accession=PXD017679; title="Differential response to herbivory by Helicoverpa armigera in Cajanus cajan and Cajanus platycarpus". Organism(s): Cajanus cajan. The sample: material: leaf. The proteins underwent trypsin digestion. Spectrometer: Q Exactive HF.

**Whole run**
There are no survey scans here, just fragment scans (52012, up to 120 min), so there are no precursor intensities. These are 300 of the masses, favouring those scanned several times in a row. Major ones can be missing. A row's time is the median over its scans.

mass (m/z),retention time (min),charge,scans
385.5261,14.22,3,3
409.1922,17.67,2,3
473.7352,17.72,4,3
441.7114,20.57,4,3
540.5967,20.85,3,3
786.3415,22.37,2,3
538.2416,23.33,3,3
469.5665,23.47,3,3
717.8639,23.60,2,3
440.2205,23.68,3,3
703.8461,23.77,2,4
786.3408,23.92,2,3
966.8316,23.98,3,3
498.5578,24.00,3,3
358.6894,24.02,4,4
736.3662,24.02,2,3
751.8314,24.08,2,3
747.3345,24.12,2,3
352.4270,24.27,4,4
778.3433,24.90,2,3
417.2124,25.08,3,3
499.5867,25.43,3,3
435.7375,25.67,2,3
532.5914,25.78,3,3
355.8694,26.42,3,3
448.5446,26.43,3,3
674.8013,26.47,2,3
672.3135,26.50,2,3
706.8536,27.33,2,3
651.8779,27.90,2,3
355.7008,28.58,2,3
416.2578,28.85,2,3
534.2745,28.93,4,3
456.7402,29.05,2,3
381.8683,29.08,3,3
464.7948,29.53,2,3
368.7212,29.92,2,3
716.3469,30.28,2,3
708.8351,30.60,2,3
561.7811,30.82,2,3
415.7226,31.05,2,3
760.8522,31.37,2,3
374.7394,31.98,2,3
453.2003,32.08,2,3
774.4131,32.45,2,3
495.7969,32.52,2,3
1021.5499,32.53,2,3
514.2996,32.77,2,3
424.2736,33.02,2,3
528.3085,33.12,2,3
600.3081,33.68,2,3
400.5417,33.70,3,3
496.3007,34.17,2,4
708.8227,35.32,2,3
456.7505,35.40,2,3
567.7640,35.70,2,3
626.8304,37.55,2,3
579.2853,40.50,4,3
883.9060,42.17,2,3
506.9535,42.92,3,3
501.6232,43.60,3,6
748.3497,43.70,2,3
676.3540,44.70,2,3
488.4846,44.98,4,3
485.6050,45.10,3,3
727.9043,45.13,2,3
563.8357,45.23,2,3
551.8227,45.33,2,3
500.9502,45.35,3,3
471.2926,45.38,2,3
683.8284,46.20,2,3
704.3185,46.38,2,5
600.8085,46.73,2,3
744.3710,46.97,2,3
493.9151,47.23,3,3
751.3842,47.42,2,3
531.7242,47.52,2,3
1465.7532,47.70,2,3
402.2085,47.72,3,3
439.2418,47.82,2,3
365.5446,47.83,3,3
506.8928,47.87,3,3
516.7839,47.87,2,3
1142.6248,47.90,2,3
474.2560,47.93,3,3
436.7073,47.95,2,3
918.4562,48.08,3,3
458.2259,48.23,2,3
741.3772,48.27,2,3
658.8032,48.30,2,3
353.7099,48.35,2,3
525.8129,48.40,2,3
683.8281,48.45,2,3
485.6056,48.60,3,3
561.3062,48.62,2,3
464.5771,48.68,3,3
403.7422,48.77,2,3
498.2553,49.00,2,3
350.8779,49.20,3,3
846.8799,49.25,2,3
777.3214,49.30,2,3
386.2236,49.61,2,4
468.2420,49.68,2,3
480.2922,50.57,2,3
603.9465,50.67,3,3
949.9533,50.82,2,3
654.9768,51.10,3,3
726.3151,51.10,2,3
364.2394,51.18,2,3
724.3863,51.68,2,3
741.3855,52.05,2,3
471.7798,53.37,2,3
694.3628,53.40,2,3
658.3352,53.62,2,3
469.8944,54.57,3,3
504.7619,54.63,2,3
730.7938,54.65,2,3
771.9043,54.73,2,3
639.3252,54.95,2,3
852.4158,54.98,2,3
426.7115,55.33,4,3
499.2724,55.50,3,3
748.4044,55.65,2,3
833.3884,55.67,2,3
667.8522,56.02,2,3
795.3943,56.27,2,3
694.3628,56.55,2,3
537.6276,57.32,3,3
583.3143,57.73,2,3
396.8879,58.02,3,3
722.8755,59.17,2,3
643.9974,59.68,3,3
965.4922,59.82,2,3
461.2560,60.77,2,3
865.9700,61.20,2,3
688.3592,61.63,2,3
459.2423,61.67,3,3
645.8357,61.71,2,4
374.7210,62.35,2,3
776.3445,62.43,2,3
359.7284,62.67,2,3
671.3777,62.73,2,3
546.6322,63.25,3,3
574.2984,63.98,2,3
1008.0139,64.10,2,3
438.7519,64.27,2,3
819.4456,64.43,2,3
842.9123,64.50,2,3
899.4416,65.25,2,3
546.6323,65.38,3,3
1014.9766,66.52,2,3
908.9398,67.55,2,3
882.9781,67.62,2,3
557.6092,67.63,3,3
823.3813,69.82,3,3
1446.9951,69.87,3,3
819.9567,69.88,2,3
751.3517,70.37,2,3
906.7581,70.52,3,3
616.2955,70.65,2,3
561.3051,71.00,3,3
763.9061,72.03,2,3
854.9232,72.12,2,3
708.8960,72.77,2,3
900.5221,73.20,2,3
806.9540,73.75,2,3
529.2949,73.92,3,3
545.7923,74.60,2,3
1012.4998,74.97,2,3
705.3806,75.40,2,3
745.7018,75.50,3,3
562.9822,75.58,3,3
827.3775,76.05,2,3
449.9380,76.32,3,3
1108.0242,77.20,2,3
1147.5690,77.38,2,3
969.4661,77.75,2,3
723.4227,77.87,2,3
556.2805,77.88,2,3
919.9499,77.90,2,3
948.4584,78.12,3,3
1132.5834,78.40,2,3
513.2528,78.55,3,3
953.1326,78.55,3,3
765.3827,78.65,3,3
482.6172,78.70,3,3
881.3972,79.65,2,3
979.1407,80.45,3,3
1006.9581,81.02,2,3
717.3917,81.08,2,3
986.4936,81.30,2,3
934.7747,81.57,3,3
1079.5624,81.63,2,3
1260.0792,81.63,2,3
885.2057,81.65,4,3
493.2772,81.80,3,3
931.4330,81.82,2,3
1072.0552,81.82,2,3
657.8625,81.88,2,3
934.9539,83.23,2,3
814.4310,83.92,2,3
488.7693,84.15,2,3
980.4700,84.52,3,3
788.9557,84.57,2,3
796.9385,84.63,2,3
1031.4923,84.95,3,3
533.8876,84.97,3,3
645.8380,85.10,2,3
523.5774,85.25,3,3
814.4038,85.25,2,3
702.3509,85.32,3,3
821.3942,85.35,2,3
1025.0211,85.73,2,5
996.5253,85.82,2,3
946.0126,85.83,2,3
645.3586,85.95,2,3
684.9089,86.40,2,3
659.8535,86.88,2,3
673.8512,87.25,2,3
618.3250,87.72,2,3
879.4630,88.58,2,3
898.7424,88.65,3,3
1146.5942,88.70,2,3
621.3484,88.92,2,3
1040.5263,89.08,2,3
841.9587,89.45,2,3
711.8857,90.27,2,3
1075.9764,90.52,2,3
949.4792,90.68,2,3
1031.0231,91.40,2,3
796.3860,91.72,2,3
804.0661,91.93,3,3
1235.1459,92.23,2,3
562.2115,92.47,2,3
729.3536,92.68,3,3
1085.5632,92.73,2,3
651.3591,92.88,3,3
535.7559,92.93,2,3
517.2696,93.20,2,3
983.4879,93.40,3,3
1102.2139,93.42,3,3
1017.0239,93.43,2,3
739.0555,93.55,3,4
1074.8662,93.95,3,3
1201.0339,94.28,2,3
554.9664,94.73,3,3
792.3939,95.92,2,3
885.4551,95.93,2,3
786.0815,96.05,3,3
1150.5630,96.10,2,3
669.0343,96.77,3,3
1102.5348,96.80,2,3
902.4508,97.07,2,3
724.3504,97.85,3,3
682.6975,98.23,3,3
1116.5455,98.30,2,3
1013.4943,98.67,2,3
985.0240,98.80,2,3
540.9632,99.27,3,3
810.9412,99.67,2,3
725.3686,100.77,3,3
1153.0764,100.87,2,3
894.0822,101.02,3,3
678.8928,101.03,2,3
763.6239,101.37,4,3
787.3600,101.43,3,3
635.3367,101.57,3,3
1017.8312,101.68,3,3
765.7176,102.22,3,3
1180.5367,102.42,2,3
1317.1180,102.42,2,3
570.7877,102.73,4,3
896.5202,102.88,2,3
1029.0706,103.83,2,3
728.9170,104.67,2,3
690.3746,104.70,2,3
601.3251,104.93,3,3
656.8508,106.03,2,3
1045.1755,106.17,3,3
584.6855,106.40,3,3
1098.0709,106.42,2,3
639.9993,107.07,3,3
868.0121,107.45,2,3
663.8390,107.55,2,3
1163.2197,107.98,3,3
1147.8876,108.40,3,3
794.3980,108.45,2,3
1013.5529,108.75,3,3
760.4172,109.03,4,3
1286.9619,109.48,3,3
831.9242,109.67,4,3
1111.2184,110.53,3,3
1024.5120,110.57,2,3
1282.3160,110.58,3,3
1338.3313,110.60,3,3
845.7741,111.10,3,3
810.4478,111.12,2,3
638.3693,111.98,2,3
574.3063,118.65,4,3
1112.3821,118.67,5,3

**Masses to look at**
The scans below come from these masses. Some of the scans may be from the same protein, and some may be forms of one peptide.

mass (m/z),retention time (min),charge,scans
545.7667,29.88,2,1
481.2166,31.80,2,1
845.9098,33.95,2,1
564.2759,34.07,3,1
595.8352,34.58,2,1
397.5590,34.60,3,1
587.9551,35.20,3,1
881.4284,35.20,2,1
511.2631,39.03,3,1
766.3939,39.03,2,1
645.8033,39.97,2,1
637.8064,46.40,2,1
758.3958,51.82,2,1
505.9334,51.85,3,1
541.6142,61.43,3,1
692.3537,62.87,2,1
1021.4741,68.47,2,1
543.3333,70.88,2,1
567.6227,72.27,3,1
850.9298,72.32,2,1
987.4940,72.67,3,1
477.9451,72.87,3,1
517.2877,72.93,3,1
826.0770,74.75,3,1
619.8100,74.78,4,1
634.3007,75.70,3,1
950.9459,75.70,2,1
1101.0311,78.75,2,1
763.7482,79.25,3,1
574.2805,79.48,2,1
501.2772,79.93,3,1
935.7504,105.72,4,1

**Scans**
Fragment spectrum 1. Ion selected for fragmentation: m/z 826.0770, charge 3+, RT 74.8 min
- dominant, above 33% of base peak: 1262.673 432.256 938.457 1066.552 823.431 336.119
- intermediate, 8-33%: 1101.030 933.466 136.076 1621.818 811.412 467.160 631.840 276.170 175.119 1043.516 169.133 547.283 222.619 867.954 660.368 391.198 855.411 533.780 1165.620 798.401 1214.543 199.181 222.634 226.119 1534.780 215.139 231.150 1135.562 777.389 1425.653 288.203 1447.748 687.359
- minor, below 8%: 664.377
ID: FKDGYMISSGQPVKDYIDSAVR, 0.99
What each peak is:
1262.673: y11
432.256: y4
938.457: y8
1066.552: y9
823.431: y7
336.119: int(DGY)
1101.030: y20++
933.466: y17++
136.076: imm. Y
1621.818: y15
811.412: y15++
467.160: int(DGYM)
631.840: y11++
276.170: b2
175.119: y1
1043.516: y19++
547.283: y5
867.954: y16++
660.368: y6
391.198: b3
855.411: b7
533.780: y9++
1165.620: y10
1214.543: b11
226.119: int(QP)
1534.780: y14
1447.748: y13
687.359: y12-NH3++

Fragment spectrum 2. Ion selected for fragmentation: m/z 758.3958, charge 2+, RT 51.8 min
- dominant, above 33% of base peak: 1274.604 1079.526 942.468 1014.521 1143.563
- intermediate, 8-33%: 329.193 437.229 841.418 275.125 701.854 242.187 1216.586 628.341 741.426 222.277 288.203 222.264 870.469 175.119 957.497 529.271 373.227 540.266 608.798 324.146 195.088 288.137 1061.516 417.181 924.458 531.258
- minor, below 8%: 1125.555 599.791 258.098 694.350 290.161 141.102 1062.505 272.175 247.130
ID: LKMEGSEIVAEGPR, 0.99
What each peak is:
1274.604: y12
1014.521: y10
1143.563: y11
329.193: y3
701.854: y13++
242.187: b2
628.341: y6
741.426: y7
870.469: y8
175.119: y1
957.497: y9
529.271: y5
373.227: b3
1125.555: y11-H2O
272.175: y2

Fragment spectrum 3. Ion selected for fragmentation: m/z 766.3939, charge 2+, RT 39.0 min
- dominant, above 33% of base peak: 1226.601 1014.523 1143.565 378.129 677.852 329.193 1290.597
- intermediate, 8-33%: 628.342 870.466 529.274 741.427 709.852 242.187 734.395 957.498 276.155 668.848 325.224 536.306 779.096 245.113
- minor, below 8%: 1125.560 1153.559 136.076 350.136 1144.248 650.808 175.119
Compared with scan 2, this peptide measures about 16.00 Da heavier. Recurring here: scan 2's y3, y5, y6, y7, y8, y9, y10 and y11. Moved by the same mass, divided by the ion's charge: that scan's y12 to 1290.597, y13++ to 709.852.
ID: LKM[+15.9949]EGSEIVAEGPR, 0.99
What each peak is:
1226.601: y12-CH4SO
1014.523: y10
1143.565: y11
677.852: y13-CH4SO++
329.193: y3
1290.597: y12
628.342: y6
870.466: y8
529.274: y5
741.427: y7
709.852: y13++
242.187: b2
734.395: precursor-CH4SO++
957.498: y9
325.224: b3-CH4SO
1125.560: y11-H2O
175.119: y1

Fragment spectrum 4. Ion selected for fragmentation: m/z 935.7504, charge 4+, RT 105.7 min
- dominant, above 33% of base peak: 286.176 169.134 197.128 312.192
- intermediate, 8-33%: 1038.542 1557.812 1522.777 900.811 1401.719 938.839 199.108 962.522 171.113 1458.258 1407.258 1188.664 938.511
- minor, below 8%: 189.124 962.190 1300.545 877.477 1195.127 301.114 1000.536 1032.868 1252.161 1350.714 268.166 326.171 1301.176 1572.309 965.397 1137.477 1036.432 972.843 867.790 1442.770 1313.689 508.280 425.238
ID: TPLPDLVTIHTPKEEEEYIRPAAVLANDIEVPVA, 0.90
What each peak is:
286.176: y3
169.134: int(VP-CO)
197.128: int(VP)
312.192: b3
1038.542: b28+++
900.811: b24+++
938.839: b25+++ isotope
199.108: b2
962.522: b26+++ isotope
171.113: a2
1407.258: b25++
1188.664: b11
938.511: b25+++
189.124: y2
962.190: b26+++
301.114: int(AND)
1350.714: b24++
268.166: y3-H2O
326.171: int(LPD)
1301.176: b23++
867.790: b23+++
1442.770: b26++
425.238: int(PDLV)

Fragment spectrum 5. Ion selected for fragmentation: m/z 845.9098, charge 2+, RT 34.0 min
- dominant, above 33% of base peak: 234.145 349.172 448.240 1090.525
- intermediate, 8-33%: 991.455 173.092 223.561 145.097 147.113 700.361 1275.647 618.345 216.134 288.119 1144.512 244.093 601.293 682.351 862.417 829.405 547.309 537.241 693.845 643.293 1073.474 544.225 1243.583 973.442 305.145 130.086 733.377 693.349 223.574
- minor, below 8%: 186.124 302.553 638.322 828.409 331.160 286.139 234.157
ID: TADQGKVEEDAVVDSK, 0.99
What each peak is:
234.145: y2
349.172: y3
448.240: y4
1090.525: y10
991.455: y9
173.092: b2
145.097: a2
147.113: y1
700.361: b7
1275.647: y12
618.345: y6
216.134: y2-H2O
288.119: b3
1144.512: b11
244.093: int(DQ)
601.293: b6
682.351: b7-H2O
862.417: y8
829.405: b8
547.309: y5
537.241: b10++
693.845: y13-NH3++
1073.474: b10
1243.583: b12
973.442: y9-H2O
130.086: y1-NH3
733.377: y7
693.349: y13-H2O++
186.124: int(GK)
638.322: y12++
331.160: y3-H2O
286.139: int(DAV)

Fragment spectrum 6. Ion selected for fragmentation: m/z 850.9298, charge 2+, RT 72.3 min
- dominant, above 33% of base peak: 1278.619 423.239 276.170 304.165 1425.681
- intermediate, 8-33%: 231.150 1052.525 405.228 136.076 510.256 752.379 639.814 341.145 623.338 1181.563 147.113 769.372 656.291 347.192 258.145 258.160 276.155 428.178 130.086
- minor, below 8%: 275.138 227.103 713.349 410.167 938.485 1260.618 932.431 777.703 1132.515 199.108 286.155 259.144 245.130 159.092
ID: FKFPENSVELYAEK, 0.99
What each peak is:
1278.619: y11
423.239: b3
276.170: b2
1052.525: y9
405.228: b3-H2O
136.076: imm. Y
510.256: y4
752.379: y6
639.814: y11++
341.145: int(PEN)
623.338: y5
1181.563: y10
147.113: y1
656.291: int(PENSVE)
347.192: y3
258.145: y2-H2O
258.160: b2-H2O
276.155: y2
428.178: int(PENS)
130.086: y1-NH3
227.103: int(PE)
713.349: b12++
938.485: y8
1260.618: y11-H2O
199.108: int(PE-CO)
259.144: b2-NH3
245.130: int(FP)

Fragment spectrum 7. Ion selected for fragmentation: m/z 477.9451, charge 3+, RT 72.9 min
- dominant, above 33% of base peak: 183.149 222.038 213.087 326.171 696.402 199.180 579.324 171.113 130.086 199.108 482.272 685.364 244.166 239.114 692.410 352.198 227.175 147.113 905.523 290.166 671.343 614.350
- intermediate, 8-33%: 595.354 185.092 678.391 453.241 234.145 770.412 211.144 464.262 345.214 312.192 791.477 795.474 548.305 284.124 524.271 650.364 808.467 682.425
ID: TPLPDLVTIHTPK, 0.50; or TPLPDIVTIHTPK, 0.50
Leucine and isoleucine cannot be told apart here.
What each peak is, assuming the first:
326.171: int(LPD)
696.402: y6
171.113: a2
130.086: y1-NH3
199.108: b2
482.272: y4
244.166: y2
352.198: int(TIH)
147.113: y1
595.354: y5
678.391: y6-H2O
464.262: y4-H2O
345.214: y3
312.192: b3
795.474: y7
524.271: b5

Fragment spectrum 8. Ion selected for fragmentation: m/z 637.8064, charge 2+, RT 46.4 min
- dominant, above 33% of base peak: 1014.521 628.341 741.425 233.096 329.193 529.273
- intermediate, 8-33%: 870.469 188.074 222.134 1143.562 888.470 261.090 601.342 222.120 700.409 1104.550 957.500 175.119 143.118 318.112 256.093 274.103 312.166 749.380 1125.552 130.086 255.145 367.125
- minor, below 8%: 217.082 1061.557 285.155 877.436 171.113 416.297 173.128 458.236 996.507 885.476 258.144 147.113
Against scan 2, this peptide measures about 241.18 Da lighter. The peaks in common include that scan's y3, y5, y6, y7, y8, y9, y10 and y11.
ID: MEGSEIVAEGPR, 0.99
What each peak is:
1014.521: y10
628.341: y6
741.425: y7
233.096: a2
329.193: y3
529.273: y5
870.469: y8
1143.562: y11
261.090: b2
957.500: y9
175.119: y1
143.118: int(VA-CO)
318.112: b3
256.093: int(EGS-H2O)
274.103: int(EGS)
312.166: y3-NH3
1125.552: y11-H2O
255.145: y2-NH3
217.082: int(SE)
171.113: int(VA)
458.236: y4
996.507: y10-H2O

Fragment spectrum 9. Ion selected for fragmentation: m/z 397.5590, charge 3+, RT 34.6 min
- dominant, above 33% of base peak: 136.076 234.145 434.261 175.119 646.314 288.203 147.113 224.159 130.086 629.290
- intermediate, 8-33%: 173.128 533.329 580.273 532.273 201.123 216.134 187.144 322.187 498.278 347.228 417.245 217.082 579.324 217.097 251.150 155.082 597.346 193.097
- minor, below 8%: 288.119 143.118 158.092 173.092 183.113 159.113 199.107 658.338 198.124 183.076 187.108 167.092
ID: LKSEAEVSLSK, 0.99
What each peak is:
234.145: y2
434.261: y4
147.113: y1
130.086: y1-NH3
533.329: y5
216.134: y2-H2O
347.228: y3
288.119: int(SEA)
658.338: b6

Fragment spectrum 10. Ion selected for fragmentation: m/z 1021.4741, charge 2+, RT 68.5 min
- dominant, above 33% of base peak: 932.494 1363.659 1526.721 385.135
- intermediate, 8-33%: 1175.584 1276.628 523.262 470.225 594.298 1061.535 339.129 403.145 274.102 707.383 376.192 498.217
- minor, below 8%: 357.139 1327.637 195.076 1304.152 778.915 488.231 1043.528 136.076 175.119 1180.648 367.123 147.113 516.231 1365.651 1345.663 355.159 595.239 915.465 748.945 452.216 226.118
ID: ETGDIYSTNEPQLAFNSR, 0.99
What each peak is:
932.494: y8
1363.659: y12
1526.721: y13
385.135: b4-H2O
1175.584: y10
1276.628: y11
523.262: y4
594.298: y5
1061.535: y9
403.145: b4
274.102: int(TGD)
707.383: y6
376.192: y3
498.217: b5-H2O
488.231: a5
1043.528: y9-H2O
136.076: imm. Y
175.119: y1
516.231: b5
355.159: int(EPQ)
915.465: y8-NH3
226.118: int(PQ)

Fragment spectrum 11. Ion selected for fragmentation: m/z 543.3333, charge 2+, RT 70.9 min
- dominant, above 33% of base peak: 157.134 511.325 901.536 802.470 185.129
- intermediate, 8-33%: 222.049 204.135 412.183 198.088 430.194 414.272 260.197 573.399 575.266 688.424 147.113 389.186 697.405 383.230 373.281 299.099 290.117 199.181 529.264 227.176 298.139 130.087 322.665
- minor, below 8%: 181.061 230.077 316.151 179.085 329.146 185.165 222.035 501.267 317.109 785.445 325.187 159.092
ID: AIVNDSLILK, 0.99
What each peak is:
157.134: a2
901.536: y8
802.470: y7
185.129: b2
430.194: int(NDSL)
260.197: y2
573.399: y5
688.424: y6
147.113: y1
373.281: y3
299.099: int(NDS-H2O)
199.181: int(LI-CO)
227.176: int(LI)
298.139: int(DSL-H2O)
130.087: y1-NH3
230.077: int(ND)
316.151: int(DSL)
329.146: int(VND)
317.109: int(NDS)
785.445: y7-NH3

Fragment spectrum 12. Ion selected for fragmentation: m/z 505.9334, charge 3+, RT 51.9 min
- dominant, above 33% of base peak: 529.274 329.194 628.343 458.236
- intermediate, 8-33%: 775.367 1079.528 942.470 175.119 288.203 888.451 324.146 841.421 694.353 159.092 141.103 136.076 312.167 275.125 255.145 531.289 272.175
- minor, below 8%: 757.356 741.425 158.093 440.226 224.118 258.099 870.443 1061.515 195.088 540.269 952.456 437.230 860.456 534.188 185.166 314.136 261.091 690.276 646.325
Same neutral mass as scan 2, in a different charge state and at about the same time. Shared peaks include that scan's y1, y2, y3, y5, y6 and y7.
ID: LKMEGSEIVAEGPR, 0.99
What each peak is:
529.274: y5
329.194: y3
628.343: y6
458.236: y4
775.367: b7
175.119: y1
888.451: b8
312.167: y3-NH3
255.145: y2-NH3
272.175: y2
757.356: b7-H2O
741.425: y7
158.093: y1-NH3
440.226: y4-H2O
870.443: b8-H2O
860.456: a8
261.091: int(ME)
646.325: b6

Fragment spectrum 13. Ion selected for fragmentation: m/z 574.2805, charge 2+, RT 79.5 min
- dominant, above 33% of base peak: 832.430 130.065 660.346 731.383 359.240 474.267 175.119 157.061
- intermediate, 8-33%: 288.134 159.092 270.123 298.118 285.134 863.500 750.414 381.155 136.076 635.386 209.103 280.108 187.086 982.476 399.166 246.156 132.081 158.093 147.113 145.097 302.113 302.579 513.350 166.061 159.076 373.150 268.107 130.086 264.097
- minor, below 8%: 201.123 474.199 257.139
ID: EWTAWDIAR, 0.99
What each peak is:
832.430: y7
660.346: y5
731.383: y6
359.240: y3
474.267: y4
175.119: y1
288.134: a2
159.092: imm. W
298.118: b2-H2O
399.166: b3-H2O
246.156: y2
158.093: y1-NH3
302.113: int(WD)
373.150: int(AWD)
474.199: int(TAWD)

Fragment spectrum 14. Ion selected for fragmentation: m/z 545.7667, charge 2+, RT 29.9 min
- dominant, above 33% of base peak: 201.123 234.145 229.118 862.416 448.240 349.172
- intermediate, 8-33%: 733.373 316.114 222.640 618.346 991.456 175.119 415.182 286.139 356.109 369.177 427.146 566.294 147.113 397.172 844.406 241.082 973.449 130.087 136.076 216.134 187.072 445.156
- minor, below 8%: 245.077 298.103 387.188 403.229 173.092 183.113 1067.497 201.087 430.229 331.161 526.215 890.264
Against scan 5, the neutral mass is about 600.29 Da lighter. The peaks in common include scan 5's y1, y2, y3, y4, y6, y7, y8 and y9. Moved by the same mass: scan 5's b8 to 229.118 (b2 here).
ID: VEEDAVVDSK, 0.99
What each peak is:
201.123: a2
234.145: y2
229.118: b2
862.416: y8
448.240: y4
349.172: y3
733.373: y7
316.114: int(EDA)
618.346: y6
991.456: y9
415.182: int(EDAV)
286.139: int(DAV)
147.113: y1
844.406: y8-H2O
973.449: y9-H2O
130.087: y1-NH3
216.134: y2-H2O
187.072: int(DA)
445.156: int(EEDA)
245.077: int(ED)
298.103: int(EDA-H2O)
430.229: y4-H2O
331.161: y3-H2O
526.215: b5-H2O

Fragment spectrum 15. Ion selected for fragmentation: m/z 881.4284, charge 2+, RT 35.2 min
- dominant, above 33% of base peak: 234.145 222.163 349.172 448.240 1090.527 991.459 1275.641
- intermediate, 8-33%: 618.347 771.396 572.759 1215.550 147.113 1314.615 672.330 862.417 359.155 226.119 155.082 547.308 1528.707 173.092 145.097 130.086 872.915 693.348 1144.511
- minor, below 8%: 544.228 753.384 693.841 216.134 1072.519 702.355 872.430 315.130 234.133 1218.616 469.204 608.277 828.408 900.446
Compared with scan 5, this peptide measures about 71.04 Da heavier. The peaks in common include that scan's y3, y4, y5, y6, y8, y9, y10 and y12. Moved by the same mass: that scan's b3 to 359.155 (b4 here), b6 to 672.330 (b7 here), b7 to 771.396 (b8 here), b8 to 900.446 (b9 here), b10 to 1144.511 (b11 here).
ID: ATADQGKVEEDAVVDSK, 0.99
What each peak is:
234.145: y2
349.172: y3
448.240: y4
1090.527: y10
991.459: y9
1275.641: y12
618.347: y6
771.396: b8
572.759: b11++
1215.550: b12
147.113: y1
1314.615: b13
672.330: b7
862.417: y8
359.155: b4
226.119: b3-H2O
155.082: b2-H2O
547.308: y5
1528.707: b15
173.092: b2
145.097: a2
130.086: y1-NH3
872.915: precursor-NH3++
693.348: y13-H2O++
1144.511: b11
753.384: b8-H2O
693.841: y13-NH3++
216.134: a3
1072.519: y10-H2O
702.355: y13++
872.430: precursor-H2O++
315.130: int(ADQ)
1218.616: y11
469.204: b5-H2O
608.277: b12++
900.446: b9

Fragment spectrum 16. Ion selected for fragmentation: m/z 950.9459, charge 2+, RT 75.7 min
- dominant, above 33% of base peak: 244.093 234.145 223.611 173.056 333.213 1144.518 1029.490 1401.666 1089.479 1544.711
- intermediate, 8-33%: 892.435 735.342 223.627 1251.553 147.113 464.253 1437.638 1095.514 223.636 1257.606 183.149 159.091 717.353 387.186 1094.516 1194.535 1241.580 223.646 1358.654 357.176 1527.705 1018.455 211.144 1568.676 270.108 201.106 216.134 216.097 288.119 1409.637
ID: DGAIDATLDHANGWMVSK, 0.99
What each peak is:
244.093: b3
234.145: y2
173.056: b2
333.213: y3
1144.518: y10
1029.490: y9
1544.711: y14
892.435: y8
1251.553: b13
147.113: y1
464.253: y4
1437.638: b14
1257.606: y11
159.091: imm. W
1194.535: b12
1358.654: y12
357.176: b4
1568.676: b15
270.108: int(DAT-H2O)
216.134: y2-H2O
216.097: a3
288.119: int(DAT)
1409.637: a14

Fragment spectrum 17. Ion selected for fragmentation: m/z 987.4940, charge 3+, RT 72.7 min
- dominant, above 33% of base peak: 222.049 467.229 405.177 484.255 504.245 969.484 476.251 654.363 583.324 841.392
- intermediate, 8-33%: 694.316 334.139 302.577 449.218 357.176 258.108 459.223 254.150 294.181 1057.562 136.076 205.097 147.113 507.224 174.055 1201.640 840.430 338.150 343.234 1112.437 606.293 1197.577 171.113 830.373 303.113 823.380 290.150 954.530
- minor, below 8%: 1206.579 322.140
ID: LSAYLPKEDDHEMEVDAATSAIQTPVK picked at isotope +2, 0.25; or something unlisted, 0.75
What each peak is:
254.150: b3-H2O
136.076: imm. Y
147.113: y1
1201.640: y12
343.234: y3
1197.577: y22-NH3++

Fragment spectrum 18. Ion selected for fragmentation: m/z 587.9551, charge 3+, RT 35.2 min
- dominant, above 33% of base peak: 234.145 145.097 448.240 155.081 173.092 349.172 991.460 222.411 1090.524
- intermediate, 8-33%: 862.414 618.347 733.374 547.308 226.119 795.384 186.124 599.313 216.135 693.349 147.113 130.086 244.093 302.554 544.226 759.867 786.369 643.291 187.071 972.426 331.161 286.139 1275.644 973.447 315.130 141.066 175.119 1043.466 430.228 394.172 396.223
Same neutral mass as scan 15, at another charge and at about the same time. Recurring here: scan 15's y3, y4, y5, y6, y8, y9, y10 and y12.
ID: ATADQGKVEEDAVVDSK, 0.99
What each peak is:
234.145: y2
145.097: a2
448.240: y4
155.081: b2-H2O
173.092: b2
349.172: y3
991.460: y9
1090.524: y10
862.414: y8
618.347: y6
733.374: y7
547.308: y5
226.119: b3-H2O
795.384: y15++
186.124: int(GK)
216.135: a3
693.349: y13-H2O++
147.113: y1
130.086: y1-NH3
244.093: int(DQ)
759.867: y14++
187.071: int(AD)
331.161: y3-H2O
286.139: int(DAV)
1275.644: y12
973.447: y9-H2O
315.130: int(ADQ)
430.228: y4-H2O

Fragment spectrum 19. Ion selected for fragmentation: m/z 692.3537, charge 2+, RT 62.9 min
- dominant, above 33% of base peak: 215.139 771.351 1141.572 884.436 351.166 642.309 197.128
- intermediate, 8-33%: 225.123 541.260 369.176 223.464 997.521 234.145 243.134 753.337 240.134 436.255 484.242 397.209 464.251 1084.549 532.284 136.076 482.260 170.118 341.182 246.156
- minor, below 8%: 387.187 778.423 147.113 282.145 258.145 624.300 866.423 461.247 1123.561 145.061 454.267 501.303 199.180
ID: EIGSLIETGSYSK, 0.99
What each peak is:
215.139: a2
771.351: y7
1141.572: y11
884.436: y8
642.309: y6
225.123: b2-H2O
541.260: y5
369.176: b4-H2O
997.521: y9
234.145: y2
243.134: b2
753.337: y7-H2O
240.134: int(IGS-H2O)
484.242: y4
397.209: y3
1084.549: y10
136.076: imm. Y
482.260: b5-H2O
387.187: b4
147.113: y1
282.145: b3-H2O
258.145: int(IGS)
624.300: y6-H2O
866.423: y8-H2O
1123.561: y11-H2O
145.061: int(GS)

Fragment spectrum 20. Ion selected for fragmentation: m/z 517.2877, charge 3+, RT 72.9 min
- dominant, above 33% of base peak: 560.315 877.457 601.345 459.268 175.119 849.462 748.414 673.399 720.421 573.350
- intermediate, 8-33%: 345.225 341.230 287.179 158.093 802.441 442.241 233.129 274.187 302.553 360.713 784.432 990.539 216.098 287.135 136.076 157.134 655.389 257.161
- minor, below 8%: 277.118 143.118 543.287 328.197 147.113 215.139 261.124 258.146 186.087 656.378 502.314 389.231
ID: ALRPYFELTNAVR, 0.99
What each peak is:
560.315: y5
877.457: b7
601.345: b5
459.268: y4
175.119: y1
849.462: a7
748.414: b6
673.399: y6
720.421: a6
573.350: a5
345.225: y3
341.230: b3
158.093: y1-NH3
802.441: y7
442.241: y4-NH3
233.129: int(PY-CO)
274.187: y2
784.432: y7-H2O
990.539: b8
216.098: int(TN)
287.135: int(TNA)
136.076: imm. Y
157.134: a2
655.389: y6-H2O
257.161: y2-NH3
277.118: int(FE)
543.287: y5-NH3
328.197: y3-NH3
215.139: int(LT)
261.124: int(PY)
186.087: int(NA)
656.378: y6-NH3

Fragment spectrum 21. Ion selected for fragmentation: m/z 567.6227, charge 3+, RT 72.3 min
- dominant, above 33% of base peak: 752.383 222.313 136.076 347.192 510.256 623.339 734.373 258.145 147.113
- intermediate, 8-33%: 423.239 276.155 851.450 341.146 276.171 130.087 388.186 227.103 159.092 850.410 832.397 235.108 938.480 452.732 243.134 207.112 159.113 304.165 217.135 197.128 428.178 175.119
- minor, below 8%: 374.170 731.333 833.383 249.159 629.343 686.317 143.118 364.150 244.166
Same neutral mass as scan 6, at another charge and at about the same time. The peaks in common include that scan's b3, y1, y2, y3, y4, y5, y6 and y8.
ID: FKFPENSVELYAEK, 0.99
What each peak is:
752.383: y6
136.076: imm. Y
347.192: y3
510.256: y4
623.339: y5
734.373: y6-H2O
258.145: y2-H2O
147.113: y1
423.239: b3
276.155: y2
851.450: y7
341.146: int(PEN)
276.171: b2
130.087: y1-NH3
227.103: int(PE)
850.410: b7
832.397: b7-H2O
235.108: int(YA)
938.480: y8
243.134: int(EL)
207.112: int(YA-CO)
428.178: int(PENS)
374.170: int(FPE)
833.383: b7-NH3
364.150: int(YAE)

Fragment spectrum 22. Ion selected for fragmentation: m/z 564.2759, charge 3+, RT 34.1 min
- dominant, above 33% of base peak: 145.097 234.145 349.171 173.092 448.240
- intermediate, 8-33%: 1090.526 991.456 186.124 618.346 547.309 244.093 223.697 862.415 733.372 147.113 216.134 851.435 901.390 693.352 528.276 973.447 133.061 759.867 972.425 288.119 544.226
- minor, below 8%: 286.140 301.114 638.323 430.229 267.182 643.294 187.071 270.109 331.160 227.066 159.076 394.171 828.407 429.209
The same neutral mass as scan 5, in a different charge state and at about the same time. Recurring here: that scan's y4, y5, y6, y7, y8, y9, y10 and y12++.
ID: TADQGKVEEDAVVDSK, 0.99
What each peak is:
145.097: a2
234.145: y2
349.171: y3
173.092: b2
448.240: y4
1090.526: y10
991.456: y9
186.124: int(GK)
618.346: y6
547.309: y5
244.093: int(DQ)
862.415: y8
733.372: y7
147.113: y1
216.134: y2-H2O
693.352: y13-H2O++
973.447: y9-H2O
759.867: y14++
288.119: b3
286.140: int(DAV)
301.114: int(DQG)
638.323: y12++
430.229: y4-H2O
187.071: int(AD)
270.109: b3-H2O
331.160: y3-H2O
159.076: int(AD-CO)
429.209: int(DQGK)

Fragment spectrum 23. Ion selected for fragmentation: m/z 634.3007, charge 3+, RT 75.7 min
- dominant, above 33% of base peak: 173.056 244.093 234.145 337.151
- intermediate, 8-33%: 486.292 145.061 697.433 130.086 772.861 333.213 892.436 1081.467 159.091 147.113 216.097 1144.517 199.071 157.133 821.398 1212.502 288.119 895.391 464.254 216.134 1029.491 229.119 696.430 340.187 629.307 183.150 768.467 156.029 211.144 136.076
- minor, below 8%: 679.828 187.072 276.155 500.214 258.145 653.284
Same neutral mass as scan 16, in a different charge state and at about the same time. The peaks in common include scan 16's b3, y1, y2, y3, y4, y8, y9 and y10.
ID: DGAIDATLDHANGWMVSK, 0.99
What each peak is:
173.056: b2
244.093: b3
234.145: y2
145.061: a2
130.086: y1-NH3
772.861: y14++
333.213: y3
892.436: y8
159.091: imm. W
147.113: y1
216.097: a3
1144.517: y10
821.398: y7
288.119: int(DAT)
464.254: y4
216.134: y2-H2O
1029.491: y9
229.119: int(ID)
629.307: y11++
679.828: y12++
187.072: int(DA)

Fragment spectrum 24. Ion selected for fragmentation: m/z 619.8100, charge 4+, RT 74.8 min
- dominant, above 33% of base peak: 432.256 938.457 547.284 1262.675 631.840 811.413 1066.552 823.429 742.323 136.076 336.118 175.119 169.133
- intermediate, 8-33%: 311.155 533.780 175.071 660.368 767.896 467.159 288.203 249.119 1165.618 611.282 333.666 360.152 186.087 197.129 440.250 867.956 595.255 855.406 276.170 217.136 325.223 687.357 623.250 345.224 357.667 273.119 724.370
Same neutral mass as scan 1, at another charge and at about the same time. The peaks in common include that scan's y8, y9, y9++, y10, y11, y11++, y15++ and y16++.
ID: FKDGYMISSGQPVKDYIDSAVR, 0.99
What each peak is:
432.256: y4
938.457: y8
547.284: y5
1262.675: y11
631.840: y11++
811.413: y15++
1066.552: y9
823.429: y7
742.323: b6
136.076: imm. Y
336.118: int(DGY)
175.119: y1
169.133: int(PV-CO)
533.780: y9++
175.071: int(SS)
660.368: y6
767.896: y14++
467.159: int(DGYM)
1165.618: y10
611.282: b5
360.152: int(SSGQ)
186.087: int(GQ)
197.129: int(PV)
440.250: int(PVKD)
867.956: y16++
855.406: b7
276.170: b2
325.223: int(PVK)
687.357: y12-NH3++
345.224: y3
273.119: int(SGQ)

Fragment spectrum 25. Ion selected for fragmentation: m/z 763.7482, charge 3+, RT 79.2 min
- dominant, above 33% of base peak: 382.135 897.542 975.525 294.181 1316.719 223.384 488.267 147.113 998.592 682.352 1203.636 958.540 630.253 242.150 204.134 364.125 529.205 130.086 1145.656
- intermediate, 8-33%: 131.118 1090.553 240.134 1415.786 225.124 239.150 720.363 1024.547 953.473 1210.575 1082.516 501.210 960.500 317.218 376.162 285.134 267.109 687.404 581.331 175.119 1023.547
ID: LQKENNFVILDVRPEAEFK, 0.99
What each peak is:
975.525: y8
294.181: y2
1316.719: y11
488.267: y8++
147.113: y1
1203.636: y10
242.150: b2
130.086: y1-NH3
1090.553: y9
1415.786: y12
225.124: b2-NH3
720.363: y6
1024.547: y17++
960.500: y16++
376.162: int(NNF)

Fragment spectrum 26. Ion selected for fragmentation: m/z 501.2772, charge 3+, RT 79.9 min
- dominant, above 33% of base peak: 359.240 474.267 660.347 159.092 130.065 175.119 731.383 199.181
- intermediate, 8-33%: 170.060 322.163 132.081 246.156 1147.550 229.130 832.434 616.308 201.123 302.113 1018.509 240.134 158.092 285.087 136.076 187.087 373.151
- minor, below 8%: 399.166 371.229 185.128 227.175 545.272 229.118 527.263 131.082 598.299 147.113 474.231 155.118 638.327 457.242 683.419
Compared with scan 13, the neutral mass is about 354.26 Da heavier. Shared peaks include that scan's y1, y2, y3, y4, y5, y6 and y7.
ID: LIKEWTAWDIAR, 0.99
What each peak is:
359.240: y3
474.267: y4
660.347: y5
159.092: imm. W
175.119: y1
731.383: y6
199.181: a2
322.163: y5-NH3++
246.156: y2
1147.550: y9
229.130: y2-NH3
832.434: y7
201.123: int(DI-CO)
302.113: int(WD)
1018.509: y8
158.092: y1-NH3
373.151: int(AWD)
371.229: int(IKE)
185.128: int(IA)
227.175: b2
545.272: int(KEWT)
229.118: int(DI)
638.327: y10++
457.242: y4-NH3

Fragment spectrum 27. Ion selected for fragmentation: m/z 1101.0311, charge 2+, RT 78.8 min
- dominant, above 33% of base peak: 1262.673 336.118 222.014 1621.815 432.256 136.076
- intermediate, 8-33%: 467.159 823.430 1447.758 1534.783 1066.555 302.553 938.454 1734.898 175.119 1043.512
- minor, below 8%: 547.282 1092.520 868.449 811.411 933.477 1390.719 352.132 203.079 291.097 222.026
Against scan 1, this peptide measures about 275.16 Da lighter. Recurring here: scan 1's y9, y11, y13, y14, y15, y15++, y17++ and y19++.
ID: DGYMISSGQPVKDYIDSAVR, 0.99
What each peak is:
1262.673: y11
336.118: b3
1621.815: y15
432.256: y4
136.076: imm. Y
467.159: b4
823.430: y7
1447.758: y13
1534.783: y14
1066.555: y9
938.454: y8
1734.898: y16
175.119: y1
1043.512: y19++
547.282: y5
1092.520: precursor-NH3++
811.411: y15++
933.477: y17++
1390.719: y12
352.132: int(GYM)

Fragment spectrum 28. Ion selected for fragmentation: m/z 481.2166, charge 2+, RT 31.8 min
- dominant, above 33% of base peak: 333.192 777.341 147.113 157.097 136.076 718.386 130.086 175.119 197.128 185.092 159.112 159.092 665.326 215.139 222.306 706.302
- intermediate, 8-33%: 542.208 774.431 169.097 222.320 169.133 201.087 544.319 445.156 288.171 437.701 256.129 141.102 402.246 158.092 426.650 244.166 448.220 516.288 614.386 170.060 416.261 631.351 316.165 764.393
ID: SPAEEDWK, 0.99
What each peak is:
333.192: y2
777.341: y6
147.113: y1
157.097: a2
130.086: y1-NH3
185.092: b2
159.092: imm. W
706.302: y5
542.208: int(PAEED)
169.097: int(PA)
201.087: int(AE)
445.156: int(AEED)
437.701: y7++
256.129: b3
141.102: int(PA-CO)
448.220: y3
316.165: y2-NH3

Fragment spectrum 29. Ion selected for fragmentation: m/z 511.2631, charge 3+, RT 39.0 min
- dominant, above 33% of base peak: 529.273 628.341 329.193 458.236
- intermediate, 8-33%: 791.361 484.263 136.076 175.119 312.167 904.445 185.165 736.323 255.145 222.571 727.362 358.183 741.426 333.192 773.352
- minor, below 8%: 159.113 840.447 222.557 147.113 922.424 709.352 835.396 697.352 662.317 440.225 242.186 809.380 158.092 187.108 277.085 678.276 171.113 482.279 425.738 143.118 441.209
The same neutral mass as scan 3, at another charge and at about the same time. Recurring here: scan 3's b2, y1, y3, y5, y6 and y7.
ID: LKM[+15.9949]EGSEIVAEGPR, 0.99
What each peak is:
529.273: y5
628.341: y6
329.193: y3
458.236: y4
791.361: b7
175.119: y1
312.167: y3-NH3
904.445: b8
255.145: y2-NH3
727.362: b7-CH4SO
741.426: y7
773.352: b7-H2O
840.447: b8-CH4SO
662.317: b6
440.225: y4-H2O
242.186: b2
158.092: y1-NH3
277.085: int(M[+15.9949]E)
171.113: int(VA)
143.118: int(VA-CO)
441.209: y4-NH3

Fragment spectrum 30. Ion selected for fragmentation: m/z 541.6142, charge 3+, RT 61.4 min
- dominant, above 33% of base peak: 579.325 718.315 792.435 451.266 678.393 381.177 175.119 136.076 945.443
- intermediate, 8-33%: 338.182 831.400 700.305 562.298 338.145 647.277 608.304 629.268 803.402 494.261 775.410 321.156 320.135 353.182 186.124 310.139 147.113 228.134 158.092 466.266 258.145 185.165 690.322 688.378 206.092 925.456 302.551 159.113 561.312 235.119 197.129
ID: EAHPPDAINVQIYR, 0.99
What each peak is:
579.325: y4
718.315: b7
792.435: y6
451.266: y3
678.393: y5
381.177: int(PPDA)
175.119: y1
136.076: imm. Y
945.443: b9
338.182: y2
831.400: b8
700.305: b7-H2O
562.298: y4-NH3
338.145: b3
647.277: b6
608.304: int(PPDAIN)
629.268: b6-H2O
803.402: a8
494.261: int(PPDAI)
775.410: y6-NH3
321.156: y2-NH3
320.135: b3-H2O
310.139: int(PPD)
228.134: int(IN)
158.092: y1-NH3
690.322: a7
561.312: y4-H2O
235.119: int(HP)

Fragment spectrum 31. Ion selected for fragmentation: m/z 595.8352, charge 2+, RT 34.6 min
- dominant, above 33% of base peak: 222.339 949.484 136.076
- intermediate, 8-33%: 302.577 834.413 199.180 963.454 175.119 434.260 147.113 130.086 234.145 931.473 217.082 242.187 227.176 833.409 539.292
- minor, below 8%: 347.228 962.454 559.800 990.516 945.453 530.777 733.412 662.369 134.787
Same neutral mass as scan 9, at another charge and at about the same time. Recurring here: scan 9's y1, y2, y3 and y4.
ID: LKSEAEVSLSK, 0.99
What each peak is:
949.484: y9
434.260: y4
147.113: y1
130.086: y1-NH3
234.145: y2
931.473: y9-H2O
242.187: b2
539.292: y10++
347.228: y3
530.777: y10-NH3++
733.412: y7
662.369: y6

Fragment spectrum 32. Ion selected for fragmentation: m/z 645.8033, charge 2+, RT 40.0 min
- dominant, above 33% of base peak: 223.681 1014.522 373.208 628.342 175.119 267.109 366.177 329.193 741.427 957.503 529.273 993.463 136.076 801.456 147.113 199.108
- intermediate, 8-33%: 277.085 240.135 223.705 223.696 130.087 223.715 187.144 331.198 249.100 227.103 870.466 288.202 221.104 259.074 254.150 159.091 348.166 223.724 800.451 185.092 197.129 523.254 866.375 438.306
Compared with scan 8, this peptide measures about 15.99 Da heavier. The peaks in common include scan 8's y1, y3, y5, y6, y7, y8, y9 and y10. Shifted by that mass: scan 8's b2 to 277.085.
ID: M[+15.9949]EGSEIVAEGPR, 0.99
What each peak is:
1014.522: y10
628.342: y6
175.119: y1
329.193: y3
741.427: y7
957.503: y9
529.273: y5
277.085: b2
870.466: y8
259.074: b2-H2O

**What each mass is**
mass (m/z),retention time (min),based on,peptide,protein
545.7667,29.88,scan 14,VEEDAVVDSK,"PGR5-like protein 1A, chloroplastic (A0A151TJL3)"
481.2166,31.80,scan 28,SPAEEDWK,Senescence-associated protein DIN1 (A0A151S762)
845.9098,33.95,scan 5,TADQGKVEEDAVVDSK,"PGR5-like protein 1A, chloroplastic (A0A151TJL3)"
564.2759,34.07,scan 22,TADQGKVEEDAVVDSK,"PGR5-like protein 1A, chloroplastic (A0A151TJL3)"
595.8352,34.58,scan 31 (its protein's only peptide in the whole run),LKSEAEVSLSK,Transmembrane protein 53 (A0A151TIA0) (rests on one peptide)
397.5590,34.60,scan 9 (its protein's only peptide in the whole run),LKSEAEVSLSK,Transmembrane protein 53 (A0A151TIA0) (rests on one peptide)
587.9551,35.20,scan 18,ATADQGKVEEDAVVDSK,"PGR5-like protein 1A, chloroplastic (A0A151TJL3)"
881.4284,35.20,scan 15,ATADQGKVEEDAVVDSK,"PGR5-like protein 1A, chloroplastic (A0A151TJL3)"
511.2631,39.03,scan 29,LKM[+15.9949]EGSEIVAEGPR,"PGR5-like protein 1A, chloroplastic (A0A151TJL3)"
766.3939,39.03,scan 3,LKM[+15.9949]EGSEIVAEGPR,"PGR5-like protein 1A, chloroplastic (A0A151TJL3)"
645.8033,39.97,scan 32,M[+15.9949]EGSEIVAEGPR,"PGR5-like protein 1A, chloroplastic (A0A151TJL3)"
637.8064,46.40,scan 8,MEGSEIVAEGPR,"PGR5-like protein 1A, chloroplastic (A0A151TJL3)"
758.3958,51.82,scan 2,LKMEGSEIVAEGPR,"PGR5-like protein 1A, chloroplastic (A0A151TJL3)"
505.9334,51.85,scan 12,LKMEGSEIVAEGPR,"PGR5-like protein 1A, chloroplastic (A0A151TJL3)"
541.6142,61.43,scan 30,EAHPPDAINVQIYR,Senescence-associated protein DIN1 (A0A151S762)
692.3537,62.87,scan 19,EIGSLIETGSYSK,26S proteasome non-ATPase regulatory subunit 3 (A0A151RUU9)
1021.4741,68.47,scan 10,ETGDIYSTNEPQLAFNSR,26S proteasome non-ATPase regulatory subunit 3 (A0A151RUU9)
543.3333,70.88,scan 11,AIVNDSLILK,"PGR5-like protein 1A, chloroplastic (A0A151TJL3)"
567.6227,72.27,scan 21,FKFPENSVELYAEK,40S ribosomal protein S3-3 (A0A151SP15)
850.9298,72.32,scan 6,FKFPENSVELYAEK,40S ribosomal protein S3-3 (A0A151SP15)
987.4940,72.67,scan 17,LSAYLPKEDDHEMEVDAATSAIQTPVK picked at isotope +2 (only a guess),"26S proteasome non-ATPase regulatory subunit 3 (A0A151RUU9), if the peptide is right"
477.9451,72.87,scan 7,TPLPDLVTIHTPK (I or L uncertain),40S ribosomal protein S3-3 (A0A151SP15)
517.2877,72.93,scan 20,ALRPYFELTNAVR,26S proteasome non-ATPase regulatory subunit 3 (A0A151RUU9)
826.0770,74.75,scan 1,FKDGYMISSGQPVKDYIDSAVR,40S ribosomal protein S3-3 (A0A151SP15)
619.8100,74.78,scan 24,FKDGYMISSGQPVKDYIDSAVR,40S ribosomal protein S3-3 (A0A151SP15)
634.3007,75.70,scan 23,DGAIDATLDHANGWMVSK,26S proteasome non-ATPase regulatory subunit 3 (A0A151RUU9)
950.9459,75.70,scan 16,DGAIDATLDHANGWMVSK,26S proteasome non-ATPase regulatory subunit 3 (A0A151RUU9)
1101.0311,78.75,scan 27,DGYMISSGQPVKDYIDSAVR,40S ribosomal protein S3-3 (A0A151SP15)
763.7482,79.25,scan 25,LQKENNFVILDVRPEAEFK,Senescence-associated protein DIN1 (A0A151S762)
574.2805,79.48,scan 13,EWTAWDIAR,Senescence-associated protein DIN1 (A0A151S762)
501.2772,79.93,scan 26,LIKEWTAWDIAR,Senescence-associated protein DIN1 (A0A151S762)
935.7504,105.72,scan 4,TPLPDLVTIHTPKEEEEYIRPAAVLANDIEVPVA,40S ribosomal protein S3-3 (A0A151SP15)

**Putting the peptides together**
- Scans 1, 4, 6, 7, 21, 24 and 27: 5 peptides of 40S ribosomal protein S3-3 (KK1_002819, A0A151SP15). These scans cover residues 77-90, 152-173 and 202-235 of its 235 residues.
- Scans 2, 3, 5, 8, 11, 12, 14, 15, 18, 22, 29 and 32: 6 peptides of PGR5-like protein 1A, chloroplastic (KK1_013554, A0A151TJL3). These scans cover residues 52-68, 161-174 and 253-262 of its 316 residues.
- Scans 10, 16, 19, 20 and 23: 4 peptides of 26S proteasome non-ATPase regulatory subunit 3 (KK1_032105, A0A151RUU9). These scans cover residues 30-42, 308-320 and 399-434 of its 487 residues. Scan 17 may belong here too.
- Scans 13, 25, 26, 28 and 30: 5 peptides of Senescence-associated protein DIN1 (KK1_027556, A0A151S762). These scans cover residues 67-74 and 96-140 of its 233 residues.